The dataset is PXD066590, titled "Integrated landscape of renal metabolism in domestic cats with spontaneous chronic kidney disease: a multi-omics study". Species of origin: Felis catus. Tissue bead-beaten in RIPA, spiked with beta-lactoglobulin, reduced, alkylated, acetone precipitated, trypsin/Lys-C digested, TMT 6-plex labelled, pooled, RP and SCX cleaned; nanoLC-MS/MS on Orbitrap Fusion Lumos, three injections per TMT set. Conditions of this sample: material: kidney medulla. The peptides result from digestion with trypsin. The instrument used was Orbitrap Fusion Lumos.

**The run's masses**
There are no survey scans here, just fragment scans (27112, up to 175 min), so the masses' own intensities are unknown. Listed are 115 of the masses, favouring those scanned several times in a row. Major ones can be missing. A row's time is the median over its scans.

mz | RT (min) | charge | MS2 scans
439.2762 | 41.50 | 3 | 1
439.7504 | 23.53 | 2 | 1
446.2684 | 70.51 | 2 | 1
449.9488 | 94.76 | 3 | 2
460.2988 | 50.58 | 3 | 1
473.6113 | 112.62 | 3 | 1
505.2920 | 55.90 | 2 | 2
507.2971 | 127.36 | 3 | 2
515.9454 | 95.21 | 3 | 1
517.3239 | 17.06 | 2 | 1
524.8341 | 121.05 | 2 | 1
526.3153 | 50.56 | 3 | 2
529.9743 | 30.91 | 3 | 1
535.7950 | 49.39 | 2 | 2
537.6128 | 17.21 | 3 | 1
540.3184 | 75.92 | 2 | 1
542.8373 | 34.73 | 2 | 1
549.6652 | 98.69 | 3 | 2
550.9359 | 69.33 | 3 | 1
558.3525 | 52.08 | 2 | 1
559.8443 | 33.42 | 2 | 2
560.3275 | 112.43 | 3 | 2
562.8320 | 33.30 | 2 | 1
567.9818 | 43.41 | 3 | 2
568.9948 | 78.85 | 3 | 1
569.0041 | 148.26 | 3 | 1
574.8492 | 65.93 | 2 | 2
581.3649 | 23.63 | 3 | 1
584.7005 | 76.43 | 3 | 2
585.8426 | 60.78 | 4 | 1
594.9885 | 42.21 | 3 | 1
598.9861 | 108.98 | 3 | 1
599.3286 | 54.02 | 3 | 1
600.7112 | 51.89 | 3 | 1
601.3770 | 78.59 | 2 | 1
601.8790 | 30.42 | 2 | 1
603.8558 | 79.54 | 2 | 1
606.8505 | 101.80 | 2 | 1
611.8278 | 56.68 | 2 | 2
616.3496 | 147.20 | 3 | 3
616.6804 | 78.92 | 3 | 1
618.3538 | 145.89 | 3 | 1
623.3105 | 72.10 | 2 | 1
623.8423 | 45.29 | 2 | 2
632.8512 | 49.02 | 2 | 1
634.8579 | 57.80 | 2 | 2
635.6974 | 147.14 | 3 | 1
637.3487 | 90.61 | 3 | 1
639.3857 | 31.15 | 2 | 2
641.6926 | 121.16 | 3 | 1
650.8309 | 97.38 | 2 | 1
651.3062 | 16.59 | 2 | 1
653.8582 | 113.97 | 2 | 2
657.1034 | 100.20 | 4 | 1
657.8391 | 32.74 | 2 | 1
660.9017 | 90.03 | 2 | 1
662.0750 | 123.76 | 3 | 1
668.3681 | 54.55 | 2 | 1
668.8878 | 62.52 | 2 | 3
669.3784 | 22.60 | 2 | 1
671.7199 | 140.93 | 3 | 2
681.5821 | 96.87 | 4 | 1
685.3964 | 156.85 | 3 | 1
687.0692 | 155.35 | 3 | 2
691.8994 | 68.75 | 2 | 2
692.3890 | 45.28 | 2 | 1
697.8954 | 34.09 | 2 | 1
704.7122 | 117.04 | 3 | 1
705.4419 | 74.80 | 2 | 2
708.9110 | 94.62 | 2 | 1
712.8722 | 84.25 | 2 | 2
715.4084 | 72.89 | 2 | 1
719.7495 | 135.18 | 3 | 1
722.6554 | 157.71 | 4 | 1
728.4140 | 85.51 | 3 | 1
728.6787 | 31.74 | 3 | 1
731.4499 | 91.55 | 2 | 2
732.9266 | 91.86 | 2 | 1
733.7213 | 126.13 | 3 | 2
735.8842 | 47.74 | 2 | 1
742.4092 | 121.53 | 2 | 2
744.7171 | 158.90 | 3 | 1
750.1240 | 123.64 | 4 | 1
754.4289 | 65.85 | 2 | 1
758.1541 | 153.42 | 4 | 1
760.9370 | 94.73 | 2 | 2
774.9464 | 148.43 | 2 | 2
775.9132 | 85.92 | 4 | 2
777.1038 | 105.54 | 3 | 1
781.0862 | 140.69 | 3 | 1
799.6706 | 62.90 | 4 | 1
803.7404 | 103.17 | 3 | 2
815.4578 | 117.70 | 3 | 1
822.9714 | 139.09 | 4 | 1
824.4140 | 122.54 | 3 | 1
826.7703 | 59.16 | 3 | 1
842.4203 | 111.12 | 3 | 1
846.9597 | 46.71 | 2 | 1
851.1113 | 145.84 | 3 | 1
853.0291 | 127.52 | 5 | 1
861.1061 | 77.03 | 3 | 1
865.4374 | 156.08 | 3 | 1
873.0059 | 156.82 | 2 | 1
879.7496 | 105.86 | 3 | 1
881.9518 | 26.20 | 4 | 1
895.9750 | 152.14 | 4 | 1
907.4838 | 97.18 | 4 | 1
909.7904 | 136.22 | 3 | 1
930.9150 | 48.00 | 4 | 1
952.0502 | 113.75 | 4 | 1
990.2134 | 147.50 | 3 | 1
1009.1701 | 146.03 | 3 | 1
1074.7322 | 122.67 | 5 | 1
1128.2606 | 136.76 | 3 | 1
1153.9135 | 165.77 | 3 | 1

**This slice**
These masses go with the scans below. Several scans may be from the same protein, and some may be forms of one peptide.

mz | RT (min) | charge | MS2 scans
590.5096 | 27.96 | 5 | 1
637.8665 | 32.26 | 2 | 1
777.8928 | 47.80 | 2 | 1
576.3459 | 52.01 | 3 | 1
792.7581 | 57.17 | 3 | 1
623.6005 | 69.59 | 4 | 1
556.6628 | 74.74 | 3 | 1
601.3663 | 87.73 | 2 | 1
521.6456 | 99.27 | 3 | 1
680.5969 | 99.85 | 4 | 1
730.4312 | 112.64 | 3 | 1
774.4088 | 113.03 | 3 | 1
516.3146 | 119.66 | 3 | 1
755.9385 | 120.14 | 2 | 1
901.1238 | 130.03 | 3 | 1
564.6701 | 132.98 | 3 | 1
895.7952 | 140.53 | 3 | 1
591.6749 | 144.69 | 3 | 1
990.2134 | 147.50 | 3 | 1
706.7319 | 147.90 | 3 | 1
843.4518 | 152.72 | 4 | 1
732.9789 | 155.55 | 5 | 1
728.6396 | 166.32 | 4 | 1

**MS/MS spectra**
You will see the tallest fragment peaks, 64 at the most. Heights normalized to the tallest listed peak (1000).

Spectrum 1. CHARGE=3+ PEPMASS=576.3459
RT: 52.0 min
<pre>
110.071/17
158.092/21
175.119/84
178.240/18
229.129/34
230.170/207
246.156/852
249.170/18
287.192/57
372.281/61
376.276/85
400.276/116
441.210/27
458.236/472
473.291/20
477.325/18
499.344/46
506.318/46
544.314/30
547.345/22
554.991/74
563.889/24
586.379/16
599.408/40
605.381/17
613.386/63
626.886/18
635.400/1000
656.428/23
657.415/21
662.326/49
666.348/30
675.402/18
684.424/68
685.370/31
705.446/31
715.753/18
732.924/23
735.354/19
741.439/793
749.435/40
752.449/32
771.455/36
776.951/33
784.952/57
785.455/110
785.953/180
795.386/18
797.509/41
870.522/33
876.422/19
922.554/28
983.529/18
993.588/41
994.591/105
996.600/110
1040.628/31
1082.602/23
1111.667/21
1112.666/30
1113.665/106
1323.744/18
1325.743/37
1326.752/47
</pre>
Peptide matches:
1. (+229.16)-GIVNAIK(+229.16)DPDAR - high, 99%
Source protein: NADH dehydrogenase [ubiquinone] 1 alpha subcomplex subunit 9, mitochondrial (NDUFA9, A0ABI7ZGA4)
Assigned peaks: {"158.092": "y1-NH3", "175.119": "y1", "229.129": "y2-NH3", "230.170": "tag ion", "246.156": "y2", "287.192": "b1", "372.281": "a2", "400.276": "b2", "441.210": "y4-NH3", "458.236": "y4", "473.291": "int. K(+229.16)D", "499.344": "b3", "586.379": "int. IK(+229.16)D", "613.386": "b4", "626.886": "b8-NH3²⁺", "635.400": "b8²⁺", "656.428": "a5", "657.415": "int. AIK(+229.16)D", "684.424": "b5", "685.370": "int. K(+229.16)DPD", "732.924": "b10-NH3²⁺", "741.439": "b10²⁺", "797.509": "b6"}

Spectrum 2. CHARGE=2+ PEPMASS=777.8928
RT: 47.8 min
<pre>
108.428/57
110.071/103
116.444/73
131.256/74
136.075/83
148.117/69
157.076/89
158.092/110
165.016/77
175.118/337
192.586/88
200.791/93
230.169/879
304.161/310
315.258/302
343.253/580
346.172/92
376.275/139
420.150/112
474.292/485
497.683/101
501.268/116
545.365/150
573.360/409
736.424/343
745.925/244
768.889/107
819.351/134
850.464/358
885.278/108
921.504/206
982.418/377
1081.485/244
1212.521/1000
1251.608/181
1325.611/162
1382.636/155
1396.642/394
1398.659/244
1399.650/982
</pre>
Peptide matches:
1. (+229.16)-IMVYNASNEER - high, 99%
Source protein: Cordon-bleu ubiquitin-like domain-containing protein (COBLL1, A0ABI7ZK83)
Assigned peaks: {"136.075": "Y immonium", "158.092": "y1-NH3", "175.118": "y1", "230.169": "tag ion", "304.161": "y2", "315.258": "a1", "343.253": "b1", "474.292": "b2", "545.365": "a3", "573.360": "b3", "736.424": "b4", "768.889": "precursor-H2O²⁺", "819.351": "y7", "850.464": "b5", "921.504": "b6", "982.418": "y8", "1081.485": "y9", "1212.521": "y10", "1251.608": "b9"}

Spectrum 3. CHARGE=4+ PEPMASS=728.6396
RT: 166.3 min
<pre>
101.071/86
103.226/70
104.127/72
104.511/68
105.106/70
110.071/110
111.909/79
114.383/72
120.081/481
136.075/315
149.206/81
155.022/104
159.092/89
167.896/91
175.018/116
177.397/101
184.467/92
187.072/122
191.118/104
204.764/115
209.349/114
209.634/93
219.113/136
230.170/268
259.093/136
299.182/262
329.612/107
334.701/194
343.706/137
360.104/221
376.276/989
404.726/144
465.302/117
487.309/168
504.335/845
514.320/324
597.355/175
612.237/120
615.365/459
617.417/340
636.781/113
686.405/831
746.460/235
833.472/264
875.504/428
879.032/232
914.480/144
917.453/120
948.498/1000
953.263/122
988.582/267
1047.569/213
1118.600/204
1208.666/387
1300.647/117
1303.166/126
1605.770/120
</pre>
Peptide matches:
1. (+229.16)-VGQTAFDVADEDILGYLEELQK(+229.16) - high, 99%
Source protein: Protein phosphatase 1 regulatory subunit (PPP1R12A, A0ABI7X415)
Assigned peaks: {"101.071": "Q immonium", "120.081": "F immonium", "136.075": "Y immonium", "187.072": "int. AD", "191.118": "int. AF-CO", "219.113": "int. AF", "230.170": "tag ion", "259.093": "int. EE", "360.104": "int. DED", "376.276": "y1", "487.309": "y2-NH3", "504.335": "y2", "514.320": "b3", "597.355": "b4-H2O", "615.365": "b4", "617.417": "y3", "686.405": "b5", "746.460": "y4", "833.472": "b6", "875.504": "y5", "948.498": "b7", "988.582": "y6", "1047.569": "b8", "1118.600": "b9", "1208.666": "y8"}

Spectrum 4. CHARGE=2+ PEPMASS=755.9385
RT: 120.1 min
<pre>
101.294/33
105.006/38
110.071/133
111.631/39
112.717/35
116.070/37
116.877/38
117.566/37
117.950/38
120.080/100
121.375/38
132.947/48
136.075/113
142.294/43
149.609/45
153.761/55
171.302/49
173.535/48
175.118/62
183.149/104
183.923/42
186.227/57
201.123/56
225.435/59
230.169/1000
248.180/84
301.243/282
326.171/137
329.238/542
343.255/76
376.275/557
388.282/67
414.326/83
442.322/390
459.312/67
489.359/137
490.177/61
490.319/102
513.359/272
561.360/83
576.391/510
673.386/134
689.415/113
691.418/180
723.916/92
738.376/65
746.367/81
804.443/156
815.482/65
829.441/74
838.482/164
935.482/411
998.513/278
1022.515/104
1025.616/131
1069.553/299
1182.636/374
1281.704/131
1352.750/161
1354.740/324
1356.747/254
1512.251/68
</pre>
Peptide matches:
1. (+229.16)-VIAC(+57.02)FDSLK(+229.16) - high, 99%
Source protein: C3H1-type domain-containing protein (MBNL1, A0ABI7WYG6)
Assigned peaks: {"120.080": "F immonium", "201.123": "int. SL", "230.169": "tag ion", "301.243": "a1", "329.238": "b1", "376.275": "y1", "414.326": "a2", "442.322": "b2", "489.359": "y2", "513.359": "b3", "576.391": "y3", "673.386": "b4", "691.418": "y4", "838.482": "y5", "935.482": "b6", "998.513": "y6", "1022.515": "b7", "1069.553": "y7", "1182.636": "y8"}

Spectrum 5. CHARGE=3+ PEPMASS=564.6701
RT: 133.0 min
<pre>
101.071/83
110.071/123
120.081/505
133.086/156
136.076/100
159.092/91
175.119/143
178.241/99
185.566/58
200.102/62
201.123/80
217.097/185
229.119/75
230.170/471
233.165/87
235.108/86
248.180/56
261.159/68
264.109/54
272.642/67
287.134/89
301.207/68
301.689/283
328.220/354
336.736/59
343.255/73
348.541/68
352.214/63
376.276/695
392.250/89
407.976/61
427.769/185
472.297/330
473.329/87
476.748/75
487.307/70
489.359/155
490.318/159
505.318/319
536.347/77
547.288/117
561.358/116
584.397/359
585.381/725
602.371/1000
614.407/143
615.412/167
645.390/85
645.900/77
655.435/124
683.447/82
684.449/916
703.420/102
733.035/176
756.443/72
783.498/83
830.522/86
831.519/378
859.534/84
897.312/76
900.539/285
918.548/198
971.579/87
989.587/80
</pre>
Peptide matches:
1. (+229.16)-IELVFSATPEK(+229.16) - high, 99%
Source protein: Tensin 3 (TNS3, A0ABI7X8N7)
Assigned peaks: {"120.081": "F immonium", "217.097": "int. FS-H2O", "230.170": "tag ion", "235.108": "int. FS", "301.689": "y3²⁺", "343.255": "b1", "352.214": "y4²⁺", "376.276": "y1", "472.297": "b2", "487.307": "y2-H2O", "505.318": "y2", "585.381": "b3", "602.371": "y3", "684.449": "b4", "703.420": "y4", "756.443": "y5-H2O", "831.519": "b5", "900.539": "b6-H2O", "918.548": "b6", "971.579": "b7-H2O", "989.587": "b7"}

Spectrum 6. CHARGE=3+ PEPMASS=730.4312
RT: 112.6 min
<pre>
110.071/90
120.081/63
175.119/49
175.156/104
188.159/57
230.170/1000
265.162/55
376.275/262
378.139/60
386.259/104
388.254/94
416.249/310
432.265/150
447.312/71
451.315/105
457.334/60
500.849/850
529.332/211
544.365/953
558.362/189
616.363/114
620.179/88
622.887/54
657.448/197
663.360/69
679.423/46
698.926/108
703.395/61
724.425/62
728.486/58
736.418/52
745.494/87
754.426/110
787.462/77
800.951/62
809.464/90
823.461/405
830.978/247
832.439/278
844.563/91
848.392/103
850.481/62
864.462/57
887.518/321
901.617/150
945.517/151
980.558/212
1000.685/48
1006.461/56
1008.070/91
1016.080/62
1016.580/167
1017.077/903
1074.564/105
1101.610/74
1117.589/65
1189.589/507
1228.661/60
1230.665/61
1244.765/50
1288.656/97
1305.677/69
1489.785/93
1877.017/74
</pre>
Peptide matches:
1. (+229.16)-WLSSEIEDVK(+229.16)PAK(+229.16) - high, 99%
Source protein: NADH dehydrogenase [ubiquinone] 1 alpha subcomplex subunit 9, mitochondrial (NDUFA9, A0ABI7ZGA4)
Assigned peaks: {"230.170": "tag ion", "376.275": "y1", "388.254": "a1", "416.249": "b1", "447.312": "y2", "451.315": "y4²⁺", "457.334": "int. VK(+229.16)", "500.849": "y5²⁺", "529.332": "b2", "544.365": "y3", "558.362": "y6²⁺", "616.363": "b3", "622.887": "y7²⁺", "679.423": "y8²⁺", "703.395": "b4", "724.425": "precursor-H2O³⁺", "787.462": "y10²⁺", "823.461": "b10²⁺", "830.978": "y11²⁺", "832.439": "b5", "887.518": "y12²⁺", "901.617": "y4", "945.517": "b6", "1000.685": "y5", "1074.564": "b7", "1189.589": "b8", "1244.765": "y7", "1288.656": "b9"}

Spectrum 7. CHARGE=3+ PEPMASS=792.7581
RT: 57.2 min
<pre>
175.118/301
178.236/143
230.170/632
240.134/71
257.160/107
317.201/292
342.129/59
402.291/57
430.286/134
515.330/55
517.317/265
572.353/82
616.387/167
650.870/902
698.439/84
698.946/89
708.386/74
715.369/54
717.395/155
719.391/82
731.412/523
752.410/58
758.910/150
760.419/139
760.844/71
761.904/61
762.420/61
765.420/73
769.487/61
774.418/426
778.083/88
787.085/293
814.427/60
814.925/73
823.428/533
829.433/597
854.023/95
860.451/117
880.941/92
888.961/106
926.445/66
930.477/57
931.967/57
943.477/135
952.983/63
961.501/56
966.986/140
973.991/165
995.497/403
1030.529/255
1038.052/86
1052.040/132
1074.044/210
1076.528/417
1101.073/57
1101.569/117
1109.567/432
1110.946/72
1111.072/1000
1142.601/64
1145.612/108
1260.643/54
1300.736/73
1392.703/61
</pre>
Peptide matches:
1. (+229.16)-SLSVDETDK(+229.16)NPC(+57.02)GAGIVR - high, 99%
Source protein: Cordon-bleu ubiquitin-like domain-containing protein (COBLL1, A0ABI7ZK83)
Assigned peaks: {"175.118": "y1", "230.170": "tag ion", "257.160": "y2-NH3", "317.201": "b1", "402.291": "a2", "430.286": "b2", "515.330": "y5", "517.317": "b3", "572.353": "y6", "616.387": "b4", "650.870": "y10²⁺", "708.386": "y11²⁺", "717.395": "b9²⁺", "731.412": "b5", "758.910": "y12²⁺", "774.418": "b10²⁺", "787.085": "precursor-NH3³⁺", "814.427": "b11-NH3²⁺", "814.925": "b11-NH3²⁺+i", "823.428": "y13²⁺", "829.433": "y8", "860.451": "b6", "880.941": "y14²⁺", "926.445": "y9-NH3", "930.477": "y15²⁺", "943.477": "y9", "961.501": "b7", "966.986": "b14²⁺", "973.991": "y16²⁺", "995.497": "b15²⁺", "1030.529": "y17²⁺", "1052.040": "b16²⁺", "1076.528": "b8", "1101.569": "b17²⁺", "1300.736": "y10"}

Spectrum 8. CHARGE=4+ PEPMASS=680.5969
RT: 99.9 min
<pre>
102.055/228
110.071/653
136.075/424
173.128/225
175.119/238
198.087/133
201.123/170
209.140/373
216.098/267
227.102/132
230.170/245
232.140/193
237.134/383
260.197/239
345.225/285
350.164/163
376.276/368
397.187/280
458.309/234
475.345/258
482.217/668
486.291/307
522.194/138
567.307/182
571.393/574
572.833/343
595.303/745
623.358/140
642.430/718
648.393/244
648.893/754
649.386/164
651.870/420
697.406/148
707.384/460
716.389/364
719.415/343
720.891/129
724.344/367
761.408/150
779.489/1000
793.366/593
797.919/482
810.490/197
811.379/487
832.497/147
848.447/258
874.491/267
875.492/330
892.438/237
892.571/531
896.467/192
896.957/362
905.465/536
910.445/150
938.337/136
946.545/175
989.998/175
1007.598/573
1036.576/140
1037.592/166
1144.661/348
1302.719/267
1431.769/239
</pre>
Peptide matches:
1. HVMNLESVNTYEGTHDIHALILGR - high, 99%
Source protein: Glutaryl-CoA dehydrogenase, mitochondrial (GCDH, A0ABI8ART4)
Assigned peaks: {"102.055": "E immonium", "110.071": "H immonium", "136.075": "Y immonium", "175.119": "y1", "198.087": "int. NT-H2O", "209.140": "a2", "216.098": "int. NT", "232.140": "y2", "237.134": "b2", "345.225": "y3", "350.164": "b3-H2O", "397.187": "b7-H2O²⁺", "458.309": "y4", "482.217": "b4", "567.307": "a5", "571.393": "y5", "572.833": "y10²⁺", "595.303": "b5", "623.358": "y11²⁺", "642.430": "y6", "651.870": "y12²⁺", "707.384": "y13-H2O²⁺", "716.389": "y13²⁺", "724.344": "b6", "779.489": "y7", "793.366": "b7-H2O", "797.919": "y14²⁺", "811.379": "b7", "848.447": "y15²⁺", "892.438": "b8-H2O", "892.571": "y8", "896.467": "y16-H2O²⁺", "896.957": "y16-NH3²⁺", "905.465": "y16²⁺", "910.445": "b8", "989.998": "y18-NH3²⁺", "1007.598": "y9", "1144.661": "y10", "1302.719": "y12", "1431.769": "y13"}

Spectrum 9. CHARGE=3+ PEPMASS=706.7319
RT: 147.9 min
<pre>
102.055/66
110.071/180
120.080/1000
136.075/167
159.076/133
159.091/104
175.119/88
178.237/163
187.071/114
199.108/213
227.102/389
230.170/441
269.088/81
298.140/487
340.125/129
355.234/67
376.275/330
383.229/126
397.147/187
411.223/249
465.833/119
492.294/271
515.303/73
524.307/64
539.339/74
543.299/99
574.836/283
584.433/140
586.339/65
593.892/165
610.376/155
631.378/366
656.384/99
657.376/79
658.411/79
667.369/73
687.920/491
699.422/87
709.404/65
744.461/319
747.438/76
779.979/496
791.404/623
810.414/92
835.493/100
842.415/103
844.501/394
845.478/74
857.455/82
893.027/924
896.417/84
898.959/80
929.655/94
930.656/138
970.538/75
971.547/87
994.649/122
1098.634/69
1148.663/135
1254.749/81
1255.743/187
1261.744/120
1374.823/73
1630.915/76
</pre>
Peptide matches:
1. DAFPEAIIIK(+229.16)PSDIFGR - high, 99%
Source protein: NADH dehydrogenase [ubiquinone] 1 alpha subcomplex subunit 9, mitochondrial (NDUFA9, A0ABI7ZGA4)
Assigned peaks: {"102.055": "E immonium", "120.080": "F immonium", "159.076": "a2", "175.119": "y1", "187.071": "b2", "199.108": "int. PE-CO", "227.102": "int. PE", "230.170": "tag ion", "298.140": "int. PEA", "411.223": "int. PEAI", "492.294": "y4", "524.307": "int. PEAII", "574.836": "y8²⁺", "584.433": "int. IIK(+229.16)", "631.378": "y9²⁺", "657.376": "int. K(+229.16)PSD", "687.920": "y10²⁺", "744.461": "y11²⁺", "747.438": "b12-H2O²⁺", "779.979": "y12²⁺", "791.404": "y7", "835.493": "y13-H2O²⁺", "844.501": "y13²⁺", "893.027": "y14²⁺", "1148.663": "y8", "1261.744": "y9", "1374.823": "y10"}

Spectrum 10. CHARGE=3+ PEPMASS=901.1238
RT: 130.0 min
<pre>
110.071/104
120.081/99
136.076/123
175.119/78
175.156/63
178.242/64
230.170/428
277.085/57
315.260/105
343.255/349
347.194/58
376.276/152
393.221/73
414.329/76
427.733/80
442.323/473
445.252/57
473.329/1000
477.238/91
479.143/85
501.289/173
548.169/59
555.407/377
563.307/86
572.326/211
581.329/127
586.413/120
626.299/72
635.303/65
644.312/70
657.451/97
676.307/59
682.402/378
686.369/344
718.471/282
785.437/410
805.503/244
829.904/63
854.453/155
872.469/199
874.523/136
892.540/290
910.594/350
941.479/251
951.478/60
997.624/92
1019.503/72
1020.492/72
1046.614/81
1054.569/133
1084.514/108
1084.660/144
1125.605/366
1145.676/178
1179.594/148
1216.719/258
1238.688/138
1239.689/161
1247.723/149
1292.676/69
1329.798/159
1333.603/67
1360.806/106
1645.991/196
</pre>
Peptide matches:
1. (+229.16)-DGVANVSM(+15.99)EDSLIALSGDHSIIGR - high, 99%
Source protein: Superoxide dismutase [Cu-Zn] (A0ABI7XFM9)
Assigned peaks: {"110.071": "H immonium", "175.119": "y1", "230.170": "tag ion", "427.733": "y8²⁺", "479.143": "int. SM(+15.99)ED", "501.289": "b3", "563.307": "y11²⁺", "572.326": "b4", "682.402": "y6", "686.369": "b5", "785.437": "b6", "854.453": "y8", "872.469": "b7", "941.479": "y9", "1019.503": "b8", "1054.569": "y10", "1125.605": "y11", "1238.688": "y12", "1239.689": "y12+i"}

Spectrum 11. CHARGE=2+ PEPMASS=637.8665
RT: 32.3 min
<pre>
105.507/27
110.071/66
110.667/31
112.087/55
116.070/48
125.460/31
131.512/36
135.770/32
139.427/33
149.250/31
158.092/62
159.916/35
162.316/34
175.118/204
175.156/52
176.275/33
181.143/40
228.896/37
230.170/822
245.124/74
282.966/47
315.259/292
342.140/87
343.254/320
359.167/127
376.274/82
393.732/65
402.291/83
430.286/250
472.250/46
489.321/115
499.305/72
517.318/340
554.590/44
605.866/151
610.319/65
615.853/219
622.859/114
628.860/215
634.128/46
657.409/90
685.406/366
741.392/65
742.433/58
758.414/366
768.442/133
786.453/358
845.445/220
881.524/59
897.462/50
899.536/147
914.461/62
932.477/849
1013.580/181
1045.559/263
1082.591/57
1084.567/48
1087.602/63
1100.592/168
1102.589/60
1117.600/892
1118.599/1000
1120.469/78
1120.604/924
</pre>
Peptide matches:
1. (+229.16)-LSSPATLNSR - high, 99%
Source protein: Trypsin (P00761, Sus scrofa), a common contaminant
Assigned peaks: {"112.087": "R-NH3 immonium", "158.092": "y1-NH3", "175.118": "y1", "230.170": "tag ion", "245.124": "y2-NH3", "315.259": "a1", "343.254": "b1", "359.167": "y3-NH3", "402.291": "a2", "430.286": "b2", "472.250": "y4-NH3", "489.321": "a3", "499.305": "b3-H2O", "517.318": "b3", "628.860": "precursor-H2O²⁺", "657.409": "a5", "685.406": "b5", "741.392": "y7-NH3", "758.414": "y7", "768.442": "b6-H2O", "786.453": "b6", "845.445": "y8", "881.524": "b7-H2O", "899.536": "b7", "914.461": "y9-H2O", "932.477": "y9", "1013.580": "b8", "1082.591": "b9-H2O"}

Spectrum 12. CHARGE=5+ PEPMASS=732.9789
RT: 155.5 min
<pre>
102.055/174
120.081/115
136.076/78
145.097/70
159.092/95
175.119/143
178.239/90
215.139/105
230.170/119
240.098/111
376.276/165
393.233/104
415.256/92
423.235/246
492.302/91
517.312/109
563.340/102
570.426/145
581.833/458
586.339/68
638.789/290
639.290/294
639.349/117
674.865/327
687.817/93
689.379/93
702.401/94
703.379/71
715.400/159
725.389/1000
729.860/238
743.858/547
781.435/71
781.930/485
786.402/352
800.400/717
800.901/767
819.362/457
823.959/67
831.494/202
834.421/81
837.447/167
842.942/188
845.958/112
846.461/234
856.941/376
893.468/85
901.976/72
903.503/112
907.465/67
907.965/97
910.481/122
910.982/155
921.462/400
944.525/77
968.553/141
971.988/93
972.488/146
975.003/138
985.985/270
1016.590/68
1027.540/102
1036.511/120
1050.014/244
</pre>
Peptide matches:
1. SSRPEFDWRDPLLLEEQLTADEILIRDTFR - high, 99%
Source protein: Glutaryl-CoA dehydrogenase, mitochondrial (GCDH, A0ABI8ART4)
Assigned peaks: {"102.055": "E immonium", "120.081": "F immonium", "159.092": "W immonium", "175.119": "y1", "215.139": "int. LT", "423.235": "y3", "517.312": "y8²⁺", "581.833": "y9²⁺", "638.789": "b10²⁺", "639.290": "b10²⁺+i", "639.349": "y10²⁺", "674.865": "y11²⁺", "725.389": "y12²⁺", "743.858": "b12²⁺", "781.930": "y13²⁺", "800.400": "b13²⁺", "800.901": "b13²⁺+i", "819.362": "b7", "837.447": "y14-NH3²⁺", "845.958": "y14²⁺", "856.941": "b14²⁺", "901.976": "y15-NH3²⁺", "903.503": "y7-NH3", "910.481": "y15²⁺", "910.982": "y15²⁺+i", "921.462": "b15²⁺", "975.003": "y16²⁺", "985.985": "b16²⁺", "1016.590": "y8-NH3", "1050.014": "b17²⁺"}

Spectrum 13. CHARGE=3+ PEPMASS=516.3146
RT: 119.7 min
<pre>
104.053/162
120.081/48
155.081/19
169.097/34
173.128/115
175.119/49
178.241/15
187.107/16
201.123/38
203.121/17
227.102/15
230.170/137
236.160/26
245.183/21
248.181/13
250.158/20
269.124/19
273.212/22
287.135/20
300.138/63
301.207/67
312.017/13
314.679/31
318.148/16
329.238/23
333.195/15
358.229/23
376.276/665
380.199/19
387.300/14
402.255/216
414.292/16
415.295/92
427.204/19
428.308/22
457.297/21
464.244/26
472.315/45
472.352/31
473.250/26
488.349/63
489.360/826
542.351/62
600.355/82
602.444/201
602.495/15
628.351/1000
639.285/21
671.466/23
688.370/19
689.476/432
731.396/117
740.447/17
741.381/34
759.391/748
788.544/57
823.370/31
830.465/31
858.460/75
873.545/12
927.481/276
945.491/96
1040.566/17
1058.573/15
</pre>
Peptide matches:
1. (+229.16)-ATPEMVSLLK(+229.16) - high, 99%
Source protein: Glutaryl-CoA dehydrogenase, mitochondrial (GCDH, A0ABI8ART4)
Assigned peaks: {"104.053": "M immonium", "169.097": "int. VS-H2O", "173.128": "int. SL-CO", "187.107": "int. VS", "201.123": "int. SL", "227.102": "int. PE", "230.170": "tag ion", "245.183": "y2²⁺", "273.212": "a1", "300.138": "int. MVS-H2O", "301.207": "b1", "318.148": "int. MVS", "376.276": "y1", "402.255": "b2", "489.360": "y2", "600.355": "a4", "602.444": "y3", "628.351": "b4", "671.466": "y4-H2O", "689.476": "y4", "731.396": "a5", "741.381": "b5-H2O", "759.391": "b5", "788.544": "y5", "830.465": "a6", "858.460": "b6", "927.481": "b7-H2O", "945.491": "b7", "1040.566": "b8-H2O", "1058.573": "b8"}

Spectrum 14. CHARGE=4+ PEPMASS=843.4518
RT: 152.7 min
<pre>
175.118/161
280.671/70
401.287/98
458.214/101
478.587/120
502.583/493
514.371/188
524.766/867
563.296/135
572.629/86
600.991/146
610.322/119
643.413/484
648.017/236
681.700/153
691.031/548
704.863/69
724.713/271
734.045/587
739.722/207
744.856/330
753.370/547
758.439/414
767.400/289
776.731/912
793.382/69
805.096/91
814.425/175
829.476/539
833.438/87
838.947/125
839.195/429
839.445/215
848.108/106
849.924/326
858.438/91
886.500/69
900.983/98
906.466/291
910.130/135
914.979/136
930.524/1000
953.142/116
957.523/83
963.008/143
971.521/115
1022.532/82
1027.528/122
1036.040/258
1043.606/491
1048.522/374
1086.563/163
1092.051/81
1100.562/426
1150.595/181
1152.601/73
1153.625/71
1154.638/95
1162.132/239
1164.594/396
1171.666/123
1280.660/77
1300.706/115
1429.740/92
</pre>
Peptide matches:
1. (+229.16)-SSRPEFDWRDPLLLEEQLTADEILIR - high, 99%
Source protein: Glutaryl-CoA dehydrogenase, mitochondrial (GCDH, A0ABI8ART4)
Assigned peaks: {"175.118": "y1", "280.671": "b3²⁺", "401.287": "y3", "458.214": "int. DWR", "502.583": "b10³⁺", "514.371": "y4", "524.766": "b7²⁺", "572.629": "b12³⁺", "610.322": "b13³⁺", "643.413": "y5", "648.017": "b14³⁺", "691.031": "b15³⁺", "734.045": "b16³⁺", "744.856": "b10-NH3²⁺", "753.370": "b10²⁺", "758.439": "y6", "776.731": "b17³⁺", "793.382": "b11-NH3²⁺", "814.425": "b18³⁺", "829.476": "y7", "838.947": "precursor-H2O⁴⁺", "839.195": "precursor-NH3⁴⁺", "839.445": "precursor-NH3⁴⁺+i", "848.108": "b19³⁺", "849.924": "b12-NH3²⁺", "858.438": "b12²⁺", "906.466": "b13-NH3²⁺", "910.130": "b21³⁺", "914.979": "b13²⁺", "930.524": "y8", "953.142": "b22³⁺", "963.008": "b14-NH3²⁺", "971.521": "b14²⁺", "1027.528": "b15-NH3²⁺", "1036.040": "b15²⁺", "1043.606": "y9", "1048.522": "b7", "1092.051": "b16-NH3²⁺", "1100.562": "b16²⁺", "1153.625": "y19-NH3²⁺", "1154.638": "y10-NH3", "1162.132": "y19²⁺", "1164.594": "b17²⁺", "1171.666": "y10", "1300.706": "y11", "1429.740": "y12"}

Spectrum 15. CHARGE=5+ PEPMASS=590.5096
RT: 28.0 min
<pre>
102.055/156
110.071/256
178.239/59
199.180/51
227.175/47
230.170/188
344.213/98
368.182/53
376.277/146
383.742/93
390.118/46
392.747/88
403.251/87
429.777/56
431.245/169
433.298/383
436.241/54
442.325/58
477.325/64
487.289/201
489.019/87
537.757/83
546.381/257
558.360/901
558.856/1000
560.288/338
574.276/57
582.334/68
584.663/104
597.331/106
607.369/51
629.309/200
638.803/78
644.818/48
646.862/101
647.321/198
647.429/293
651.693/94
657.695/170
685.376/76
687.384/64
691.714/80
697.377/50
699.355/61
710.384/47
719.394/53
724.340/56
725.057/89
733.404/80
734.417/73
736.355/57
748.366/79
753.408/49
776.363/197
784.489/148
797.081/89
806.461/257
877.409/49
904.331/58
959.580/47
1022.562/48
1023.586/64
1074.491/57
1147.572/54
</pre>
Peptide matches:
1. (+229.16)-NSESETTGYK(+229.16)DDHEIHTLGK(+229.16) - high, 99%
Source protein: Cordon-bleu ubiquitin-like domain-containing protein (COBLL1, A0ABI7ZK83)
Assigned peaks: {"102.055": "E immonium", "110.071": "H immonium", "230.170": "tag ion", "344.213": "b1", "376.277": "y1", "383.742": "y5-H2O²⁺", "392.747": "y5²⁺", "403.251": "a2", "431.245": "b2", "433.298": "y2", "546.381": "y3", "560.288": "b3", "582.334": "y8²⁺", "629.309": "b4-H2O", "647.321": "b4", "647.429": "y4", "657.695": "y13³⁺", "725.057": "y15³⁺", "748.366": "a5", "776.363": "b5", "784.489": "y5", "797.081": "y17³⁺", "877.409": "b6"}

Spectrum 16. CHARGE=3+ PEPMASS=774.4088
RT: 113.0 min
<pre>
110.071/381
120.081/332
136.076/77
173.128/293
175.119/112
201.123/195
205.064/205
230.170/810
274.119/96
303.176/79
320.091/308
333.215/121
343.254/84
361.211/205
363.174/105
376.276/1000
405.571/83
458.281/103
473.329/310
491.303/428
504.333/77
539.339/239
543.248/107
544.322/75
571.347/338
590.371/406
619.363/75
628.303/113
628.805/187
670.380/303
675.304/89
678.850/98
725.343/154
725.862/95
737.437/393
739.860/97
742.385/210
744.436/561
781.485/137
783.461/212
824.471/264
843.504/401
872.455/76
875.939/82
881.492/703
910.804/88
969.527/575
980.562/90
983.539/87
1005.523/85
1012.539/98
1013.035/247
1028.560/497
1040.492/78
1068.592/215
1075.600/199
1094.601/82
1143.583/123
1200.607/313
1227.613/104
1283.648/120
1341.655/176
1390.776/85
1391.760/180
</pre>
Peptide matches:
1. (+229.16)-MPLPLSDEDNHVTVLQAGR - high, 99%
Source protein: Cordon-bleu ubiquitin-like domain-containing protein (COBLL1, A0ABI7ZK83)
Assigned peaks: {"110.071": "H immonium", "175.119": "y1", "230.170": "tag ion", "303.176": "y3", "333.215": "a1", "361.211": "b1", "544.322": "y5", "571.347": "b3", "739.860": "b11²⁺", "744.436": "y7", "781.485": "b5", "843.504": "y8", "875.939": "y16²⁺", "980.562": "y9", "983.539": "b7", "1094.601": "y10", "1227.613": "b9", "1341.655": "b10"}

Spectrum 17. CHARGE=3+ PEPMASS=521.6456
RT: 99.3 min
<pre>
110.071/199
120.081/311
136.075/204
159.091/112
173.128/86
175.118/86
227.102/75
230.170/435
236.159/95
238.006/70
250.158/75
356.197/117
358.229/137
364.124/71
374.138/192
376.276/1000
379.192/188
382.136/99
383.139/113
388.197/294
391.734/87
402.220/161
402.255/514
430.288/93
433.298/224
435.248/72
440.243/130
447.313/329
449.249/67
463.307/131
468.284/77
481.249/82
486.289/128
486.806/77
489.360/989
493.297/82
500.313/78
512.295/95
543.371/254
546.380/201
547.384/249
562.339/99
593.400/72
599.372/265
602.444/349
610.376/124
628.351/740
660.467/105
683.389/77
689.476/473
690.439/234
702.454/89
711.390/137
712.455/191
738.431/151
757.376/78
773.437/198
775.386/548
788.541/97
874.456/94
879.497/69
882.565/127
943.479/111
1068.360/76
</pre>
Against scan 13, the neutral mass is about 15.99 Da heavier. The peaks in common include that scan's b2, b4, y1, y2, y3, y4 and y5. Moved by the same mass: that scan's b5 to 775.386, b6 to 874.456.
Peptide matches:
1. (+229.16)-ATPEM(+15.99)VSLLK(+229.16) - high, 99%
Source protein: Glutaryl-CoA dehydrogenase, mitochondrial (GCDH, A0ABI8ART4)
Assigned peaks: {"230.170": "tag ion", "374.138": "int. PEM(+15.99)", "376.276": "y1", "402.255": "b2", "489.360": "y2", "500.313": "precursor-CH4SO³⁺", "602.444": "y3", "628.351": "b4", "689.476": "y4", "711.390": "b5-CH4SO", "757.376": "b5-H2O", "775.386": "b5", "788.541": "y5", "874.456": "b6", "943.479": "b7-H2O"}

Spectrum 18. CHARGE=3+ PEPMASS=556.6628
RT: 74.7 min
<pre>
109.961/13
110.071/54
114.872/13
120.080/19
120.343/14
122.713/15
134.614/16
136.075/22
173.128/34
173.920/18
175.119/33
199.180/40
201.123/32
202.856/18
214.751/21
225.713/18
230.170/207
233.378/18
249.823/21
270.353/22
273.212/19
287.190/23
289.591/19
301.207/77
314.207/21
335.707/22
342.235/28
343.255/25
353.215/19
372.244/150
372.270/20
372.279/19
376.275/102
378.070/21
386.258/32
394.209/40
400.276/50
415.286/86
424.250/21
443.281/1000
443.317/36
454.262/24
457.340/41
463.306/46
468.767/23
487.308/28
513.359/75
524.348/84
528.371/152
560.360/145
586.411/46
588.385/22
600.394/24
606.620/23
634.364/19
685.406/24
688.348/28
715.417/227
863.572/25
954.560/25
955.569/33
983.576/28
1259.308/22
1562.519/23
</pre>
Peptide matches:
1. (+229.16)-GLSLDPPAQPSK(+229.16) - high, 99%
Source protein: Multivesicular body subunit 12A (MVB12A, A0ABI8A8K5)
Assigned peaks: {"230.170": "tag ion", "287.190": "b1", "335.707": "y4-H2O²⁺", "372.279": "a2", "376.275": "y1", "400.276": "b2", "463.306": "y2", "468.767": "y7-NH3²⁺", "487.308": "b3", "560.360": "y3", "600.394": "b4", "715.417": "b5"}

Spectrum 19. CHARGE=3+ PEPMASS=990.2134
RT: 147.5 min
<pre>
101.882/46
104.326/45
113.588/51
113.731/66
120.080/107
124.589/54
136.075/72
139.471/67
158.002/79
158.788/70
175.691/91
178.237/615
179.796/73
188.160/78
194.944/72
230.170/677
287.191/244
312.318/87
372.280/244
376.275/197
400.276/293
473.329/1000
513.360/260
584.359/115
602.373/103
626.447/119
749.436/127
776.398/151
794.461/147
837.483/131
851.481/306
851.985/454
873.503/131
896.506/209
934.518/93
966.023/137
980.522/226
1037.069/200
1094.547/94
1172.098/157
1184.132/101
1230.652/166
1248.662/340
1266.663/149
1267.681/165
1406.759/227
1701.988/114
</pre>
Peptide matches: none found

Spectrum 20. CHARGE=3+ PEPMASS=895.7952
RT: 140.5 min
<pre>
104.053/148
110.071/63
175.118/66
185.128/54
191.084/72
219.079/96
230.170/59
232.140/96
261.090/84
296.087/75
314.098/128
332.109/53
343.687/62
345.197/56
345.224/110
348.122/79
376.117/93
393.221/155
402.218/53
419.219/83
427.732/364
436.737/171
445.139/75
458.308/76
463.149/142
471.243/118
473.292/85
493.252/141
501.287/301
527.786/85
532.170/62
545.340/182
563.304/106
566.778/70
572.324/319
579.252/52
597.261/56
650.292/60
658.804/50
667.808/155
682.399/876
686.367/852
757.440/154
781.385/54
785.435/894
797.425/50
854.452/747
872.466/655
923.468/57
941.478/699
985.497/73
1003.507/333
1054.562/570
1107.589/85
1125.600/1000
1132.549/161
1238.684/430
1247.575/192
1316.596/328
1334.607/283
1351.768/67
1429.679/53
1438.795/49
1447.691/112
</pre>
Relative to scan 10, the neutral mass is about 15.99 Da lighter. The peaks in common include that scan's y6, y8, y8²⁺, y9, y10, y11, y11²⁺ and y12. Moved by the same mass: scan 10's b8 to 1003.507.
Peptide matches:
1. (+229.16)-DGVANVSMEDSLIALSGDHSIIGR - high, 99%
Source protein: Superoxide dismutase [Cu-Zn] (A0ABI7XFM9)
Assigned peaks: {"104.053": "M immonium", "110.071": "H immonium", "175.118": "y1", "185.128": "int. IA", "191.084": "int. SM-CO", "219.079": "int. SM", "230.170": "tag ion", "232.140": "y2", "261.090": "int. ME", "314.098": "int. EDS-H2O", "332.109": "int. EDS", "345.197": "b1", "345.224": "y3", "348.122": "int. SME", "376.117": "int. MED", "402.218": "b2", "427.732": "y8²⁺", "458.308": "y4", "463.149": "int. SMED", "471.243": "y9²⁺", "473.292": "a3", "501.287": "b3", "527.786": "y10²⁺", "545.340": "y5", "563.304": "y11²⁺", "572.324": "b4", "682.399": "y6", "686.367": "b5", "757.440": "a6", "785.435": "b6", "797.425": "y7", "854.452": "y8", "872.466": "b7", "923.468": "y9-H2O", "941.478": "y9", "985.497": "b8-H2O", "1003.507": "b8", "1054.562": "y10", "1107.589": "y11-H2O", "1125.600": "y11", "1132.549": "b9", "1238.684": "y12", "1247.575": "b10", "1316.596": "b11-H2O", "1334.607": "b11", "1351.768": "y13", "1429.679": "b12-H2O", "1438.795": "y14", "1447.691": "b12"}

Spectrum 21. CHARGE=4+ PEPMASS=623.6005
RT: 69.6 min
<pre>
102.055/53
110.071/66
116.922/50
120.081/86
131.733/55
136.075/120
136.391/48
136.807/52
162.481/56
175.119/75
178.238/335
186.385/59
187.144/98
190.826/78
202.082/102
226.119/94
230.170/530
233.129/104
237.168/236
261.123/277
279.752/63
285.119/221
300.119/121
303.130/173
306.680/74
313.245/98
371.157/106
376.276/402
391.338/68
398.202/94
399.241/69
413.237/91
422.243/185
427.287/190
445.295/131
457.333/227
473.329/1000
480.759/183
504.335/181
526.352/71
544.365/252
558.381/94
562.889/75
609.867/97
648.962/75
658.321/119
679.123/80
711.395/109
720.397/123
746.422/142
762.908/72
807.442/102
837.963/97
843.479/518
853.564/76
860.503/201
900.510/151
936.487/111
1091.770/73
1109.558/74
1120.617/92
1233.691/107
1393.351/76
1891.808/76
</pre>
Peptide matches:
1. SNTISK(+229.16)PYISNTLPSDAPK(+229.16) - high, 99%
Source protein: Cordon-bleu ubiquitin-like domain-containing protein (COBLL1, A0ABI7ZK83)
Assigned peaks: {"136.075": "Y immonium", "202.082": "b2", "230.170": "tag ion", "233.129": "int. PY-CO", "237.168": "y2²⁺", "261.123": "int. PY", "285.119": "b3-H2O", "300.119": "int. PSD", "303.130": "b3", "371.157": "int. PSDA", "376.276": "y1", "398.202": "b4-H2O", "413.237": "y6-H2O²⁺", "422.243": "y6²⁺", "427.287": "int. SK(+229.16)-H2O", "445.295": "int. SK(+229.16)", "473.329": "y2", "526.352": "y3-H2O", "544.365": "y3", "558.381": "int. ISK(+229.16)", "746.422": "y5", "807.442": "y13-H2O²⁺", "843.479": "y6", "860.503": "b6", "1120.617": "b8"}

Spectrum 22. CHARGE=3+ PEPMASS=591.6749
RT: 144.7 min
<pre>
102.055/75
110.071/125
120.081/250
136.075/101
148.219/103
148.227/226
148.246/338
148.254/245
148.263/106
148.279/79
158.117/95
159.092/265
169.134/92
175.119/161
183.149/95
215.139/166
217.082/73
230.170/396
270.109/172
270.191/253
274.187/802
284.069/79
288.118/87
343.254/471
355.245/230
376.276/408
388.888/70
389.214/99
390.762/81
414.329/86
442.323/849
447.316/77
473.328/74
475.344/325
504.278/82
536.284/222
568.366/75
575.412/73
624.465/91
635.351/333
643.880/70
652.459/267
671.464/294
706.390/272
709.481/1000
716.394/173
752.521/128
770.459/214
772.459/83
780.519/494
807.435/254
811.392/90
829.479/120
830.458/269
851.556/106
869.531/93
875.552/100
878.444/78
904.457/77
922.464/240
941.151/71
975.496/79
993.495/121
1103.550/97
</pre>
Peptide matches:
1. (+229.16)-LVPLGAADTAVFDVR - high, 99%
Source protein: Multivesicular body subunit 12A (MVB12A, A0ABI8A8K5)
Assigned peaks: {"120.081": "F immonium", "175.119": "y1", "217.082": "int. DT", "230.170": "tag ion", "270.109": "int. ADT-H2O", "274.187": "y2", "288.118": "int. ADT", "343.254": "b1", "389.214": "y3", "414.329": "a2", "442.323": "b2", "536.284": "y4", "624.465": "a4", "635.351": "y5", "652.459": "b4", "706.390": "y6", "709.481": "b5", "752.521": "a6", "780.519": "b6", "807.435": "y7", "851.556": "b7", "904.457": "y8-H2O", "922.464": "y8", "975.496": "y9-H2O", "993.495": "y9", "1103.550": "y11-H2O"}

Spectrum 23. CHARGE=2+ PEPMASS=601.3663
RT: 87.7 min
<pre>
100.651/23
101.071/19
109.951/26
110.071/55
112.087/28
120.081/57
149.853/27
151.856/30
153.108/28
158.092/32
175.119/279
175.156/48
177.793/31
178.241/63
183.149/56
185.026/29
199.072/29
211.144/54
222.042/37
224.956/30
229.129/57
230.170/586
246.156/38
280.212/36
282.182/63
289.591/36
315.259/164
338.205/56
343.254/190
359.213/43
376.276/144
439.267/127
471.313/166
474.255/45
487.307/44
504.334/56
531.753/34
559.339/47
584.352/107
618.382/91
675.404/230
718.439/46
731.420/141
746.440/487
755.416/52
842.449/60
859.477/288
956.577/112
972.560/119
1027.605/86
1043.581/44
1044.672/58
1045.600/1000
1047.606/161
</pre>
Peptide matches:
1. (+229.16)-IQFGAPLAR - high, 99%
Source protein: Glutaryl-CoA dehydrogenase, mitochondrial (GCDH, A0ABI8ART4)
Assigned peaks: {"101.071": "Q immonium", "112.087": "R-NH3 immonium", "120.081": "F immonium", "158.092": "y1-NH3", "175.119": "y1", "183.149": "int. PL-CO", "211.144": "int. PL", "229.129": "y2-NH3", "230.170": "tag ion", "246.156": "y2", "282.182": "int. APL", "315.259": "a1", "343.254": "b1", "439.267": "y4-NH3", "471.313": "b2", "584.352": "y6", "618.382": "b3", "675.404": "b4", "731.420": "y7", "746.440": "b5", "842.449": "y8-NH3", "859.477": "y8", "956.577": "b7", "1027.605": "b8"}

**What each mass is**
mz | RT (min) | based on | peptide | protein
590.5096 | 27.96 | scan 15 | (+229.16)-NSESETTGYK(+229.16)DDHEIHTLGK(+229.16) | COBLL1
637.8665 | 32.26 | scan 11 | (+229.16)-LSSPATLNSR | Trypsin (P00761) of Sus scrofa, a contaminant
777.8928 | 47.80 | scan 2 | (+229.16)-IMVYNASNEER | COBLL1
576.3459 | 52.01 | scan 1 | (+229.16)-GIVNAIK(+229.16)DPDAR | NDUFA9
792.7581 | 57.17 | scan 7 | (+229.16)-SLSVDETDK(+229.16)NPC(+57.02)GAGIVR | COBLL1
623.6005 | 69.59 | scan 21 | SNTISK(+229.16)PYISNTLPSDAPK(+229.16) | COBLL1
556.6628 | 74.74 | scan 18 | (+229.16)-GLSLDPPAQPSK(+229.16) | MVB12A
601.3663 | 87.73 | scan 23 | (+229.16)-IQFGAPLAR | GCDH
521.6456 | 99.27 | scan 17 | (+229.16)-ATPEM(+15.99)VSLLK(+229.16) | GCDH
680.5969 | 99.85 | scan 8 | HVMNLESVNTYEGTHDIHALILGR | GCDH
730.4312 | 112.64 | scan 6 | (+229.16)-WLSSEIEDVK(+229.16)PAK(+229.16) | NDUFA9
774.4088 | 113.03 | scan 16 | (+229.16)-MPLPLSDEDNHVTVLQAGR | COBLL1
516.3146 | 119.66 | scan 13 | (+229.16)-ATPEMVSLLK(+229.16) | GCDH
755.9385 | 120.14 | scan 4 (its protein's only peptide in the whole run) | (+229.16)-VIAC(+57.02)FDSLK(+229.16) | MBNL1 (rests on one peptide)
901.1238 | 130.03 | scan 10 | (+229.16)-DGVANVSM(+15.99)EDSLIALSGDHSIIGR | Superoxide dismutase [Cu-Zn] (A0ABI7XFM9)
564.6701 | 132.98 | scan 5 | (+229.16)-IELVFSATPEK(+229.16) | TNS3
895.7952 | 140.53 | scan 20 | (+229.16)-DGVANVSMEDSLIALSGDHSIIGR | Superoxide dismutase [Cu-Zn] (A0ABI7XFM9)
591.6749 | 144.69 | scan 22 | (+229.16)-LVPLGAADTAVFDVR | MVB12A
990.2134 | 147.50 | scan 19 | not assigned | -
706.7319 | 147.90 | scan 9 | DAFPEAIIIK(+229.16)PSDIFGR | NDUFA9
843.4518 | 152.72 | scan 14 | (+229.16)-SSRPEFDWRDPLLLEEQLTADEILIR | GCDH
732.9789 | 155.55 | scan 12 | SSRPEFDWRDPLLLEEQLTADEILIRDTFR | GCDH
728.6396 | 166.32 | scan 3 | (+229.16)-VGQTAFDVADEDILGYLEELQK(+229.16) | PPP1R12A

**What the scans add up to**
- Scans 1, 6 and 9: 3 peptides of NADH dehydrogenase [ubiquinone] 1 alpha subcomplex subunit 9, mitochondrial (NDUFA9, A0ABI7ZGA4). These scans cover residues 199-215, 254-265 and 367-379 of its 383 residues.
- Scans 2, 7, 15, 16 and 21: 5 peptides of Cordon-bleu ubiquitin-like domain-containing protein (COBLL1, A0ABI7ZK83). These scans cover residues 362-380, 413-430, 460-478, 620-630 and 877-896 of its 1258 residues.
- Scans 8, 12, 13, 14, 17 and 23: 5 peptides of Glutaryl-CoA dehydrogenase, mitochondrial (GCDH, A0ABI8ART4). These scans cover residues 43-72, 320-328, 362-371 and 403-426 of its 438 residues.
- Scans 18 and 22: 2 peptides of Multivesicular body subunit 12A (MVB12A, A0ABI8A8K5). These scans cover residues 150-164 and 209-220 of its 314 residues.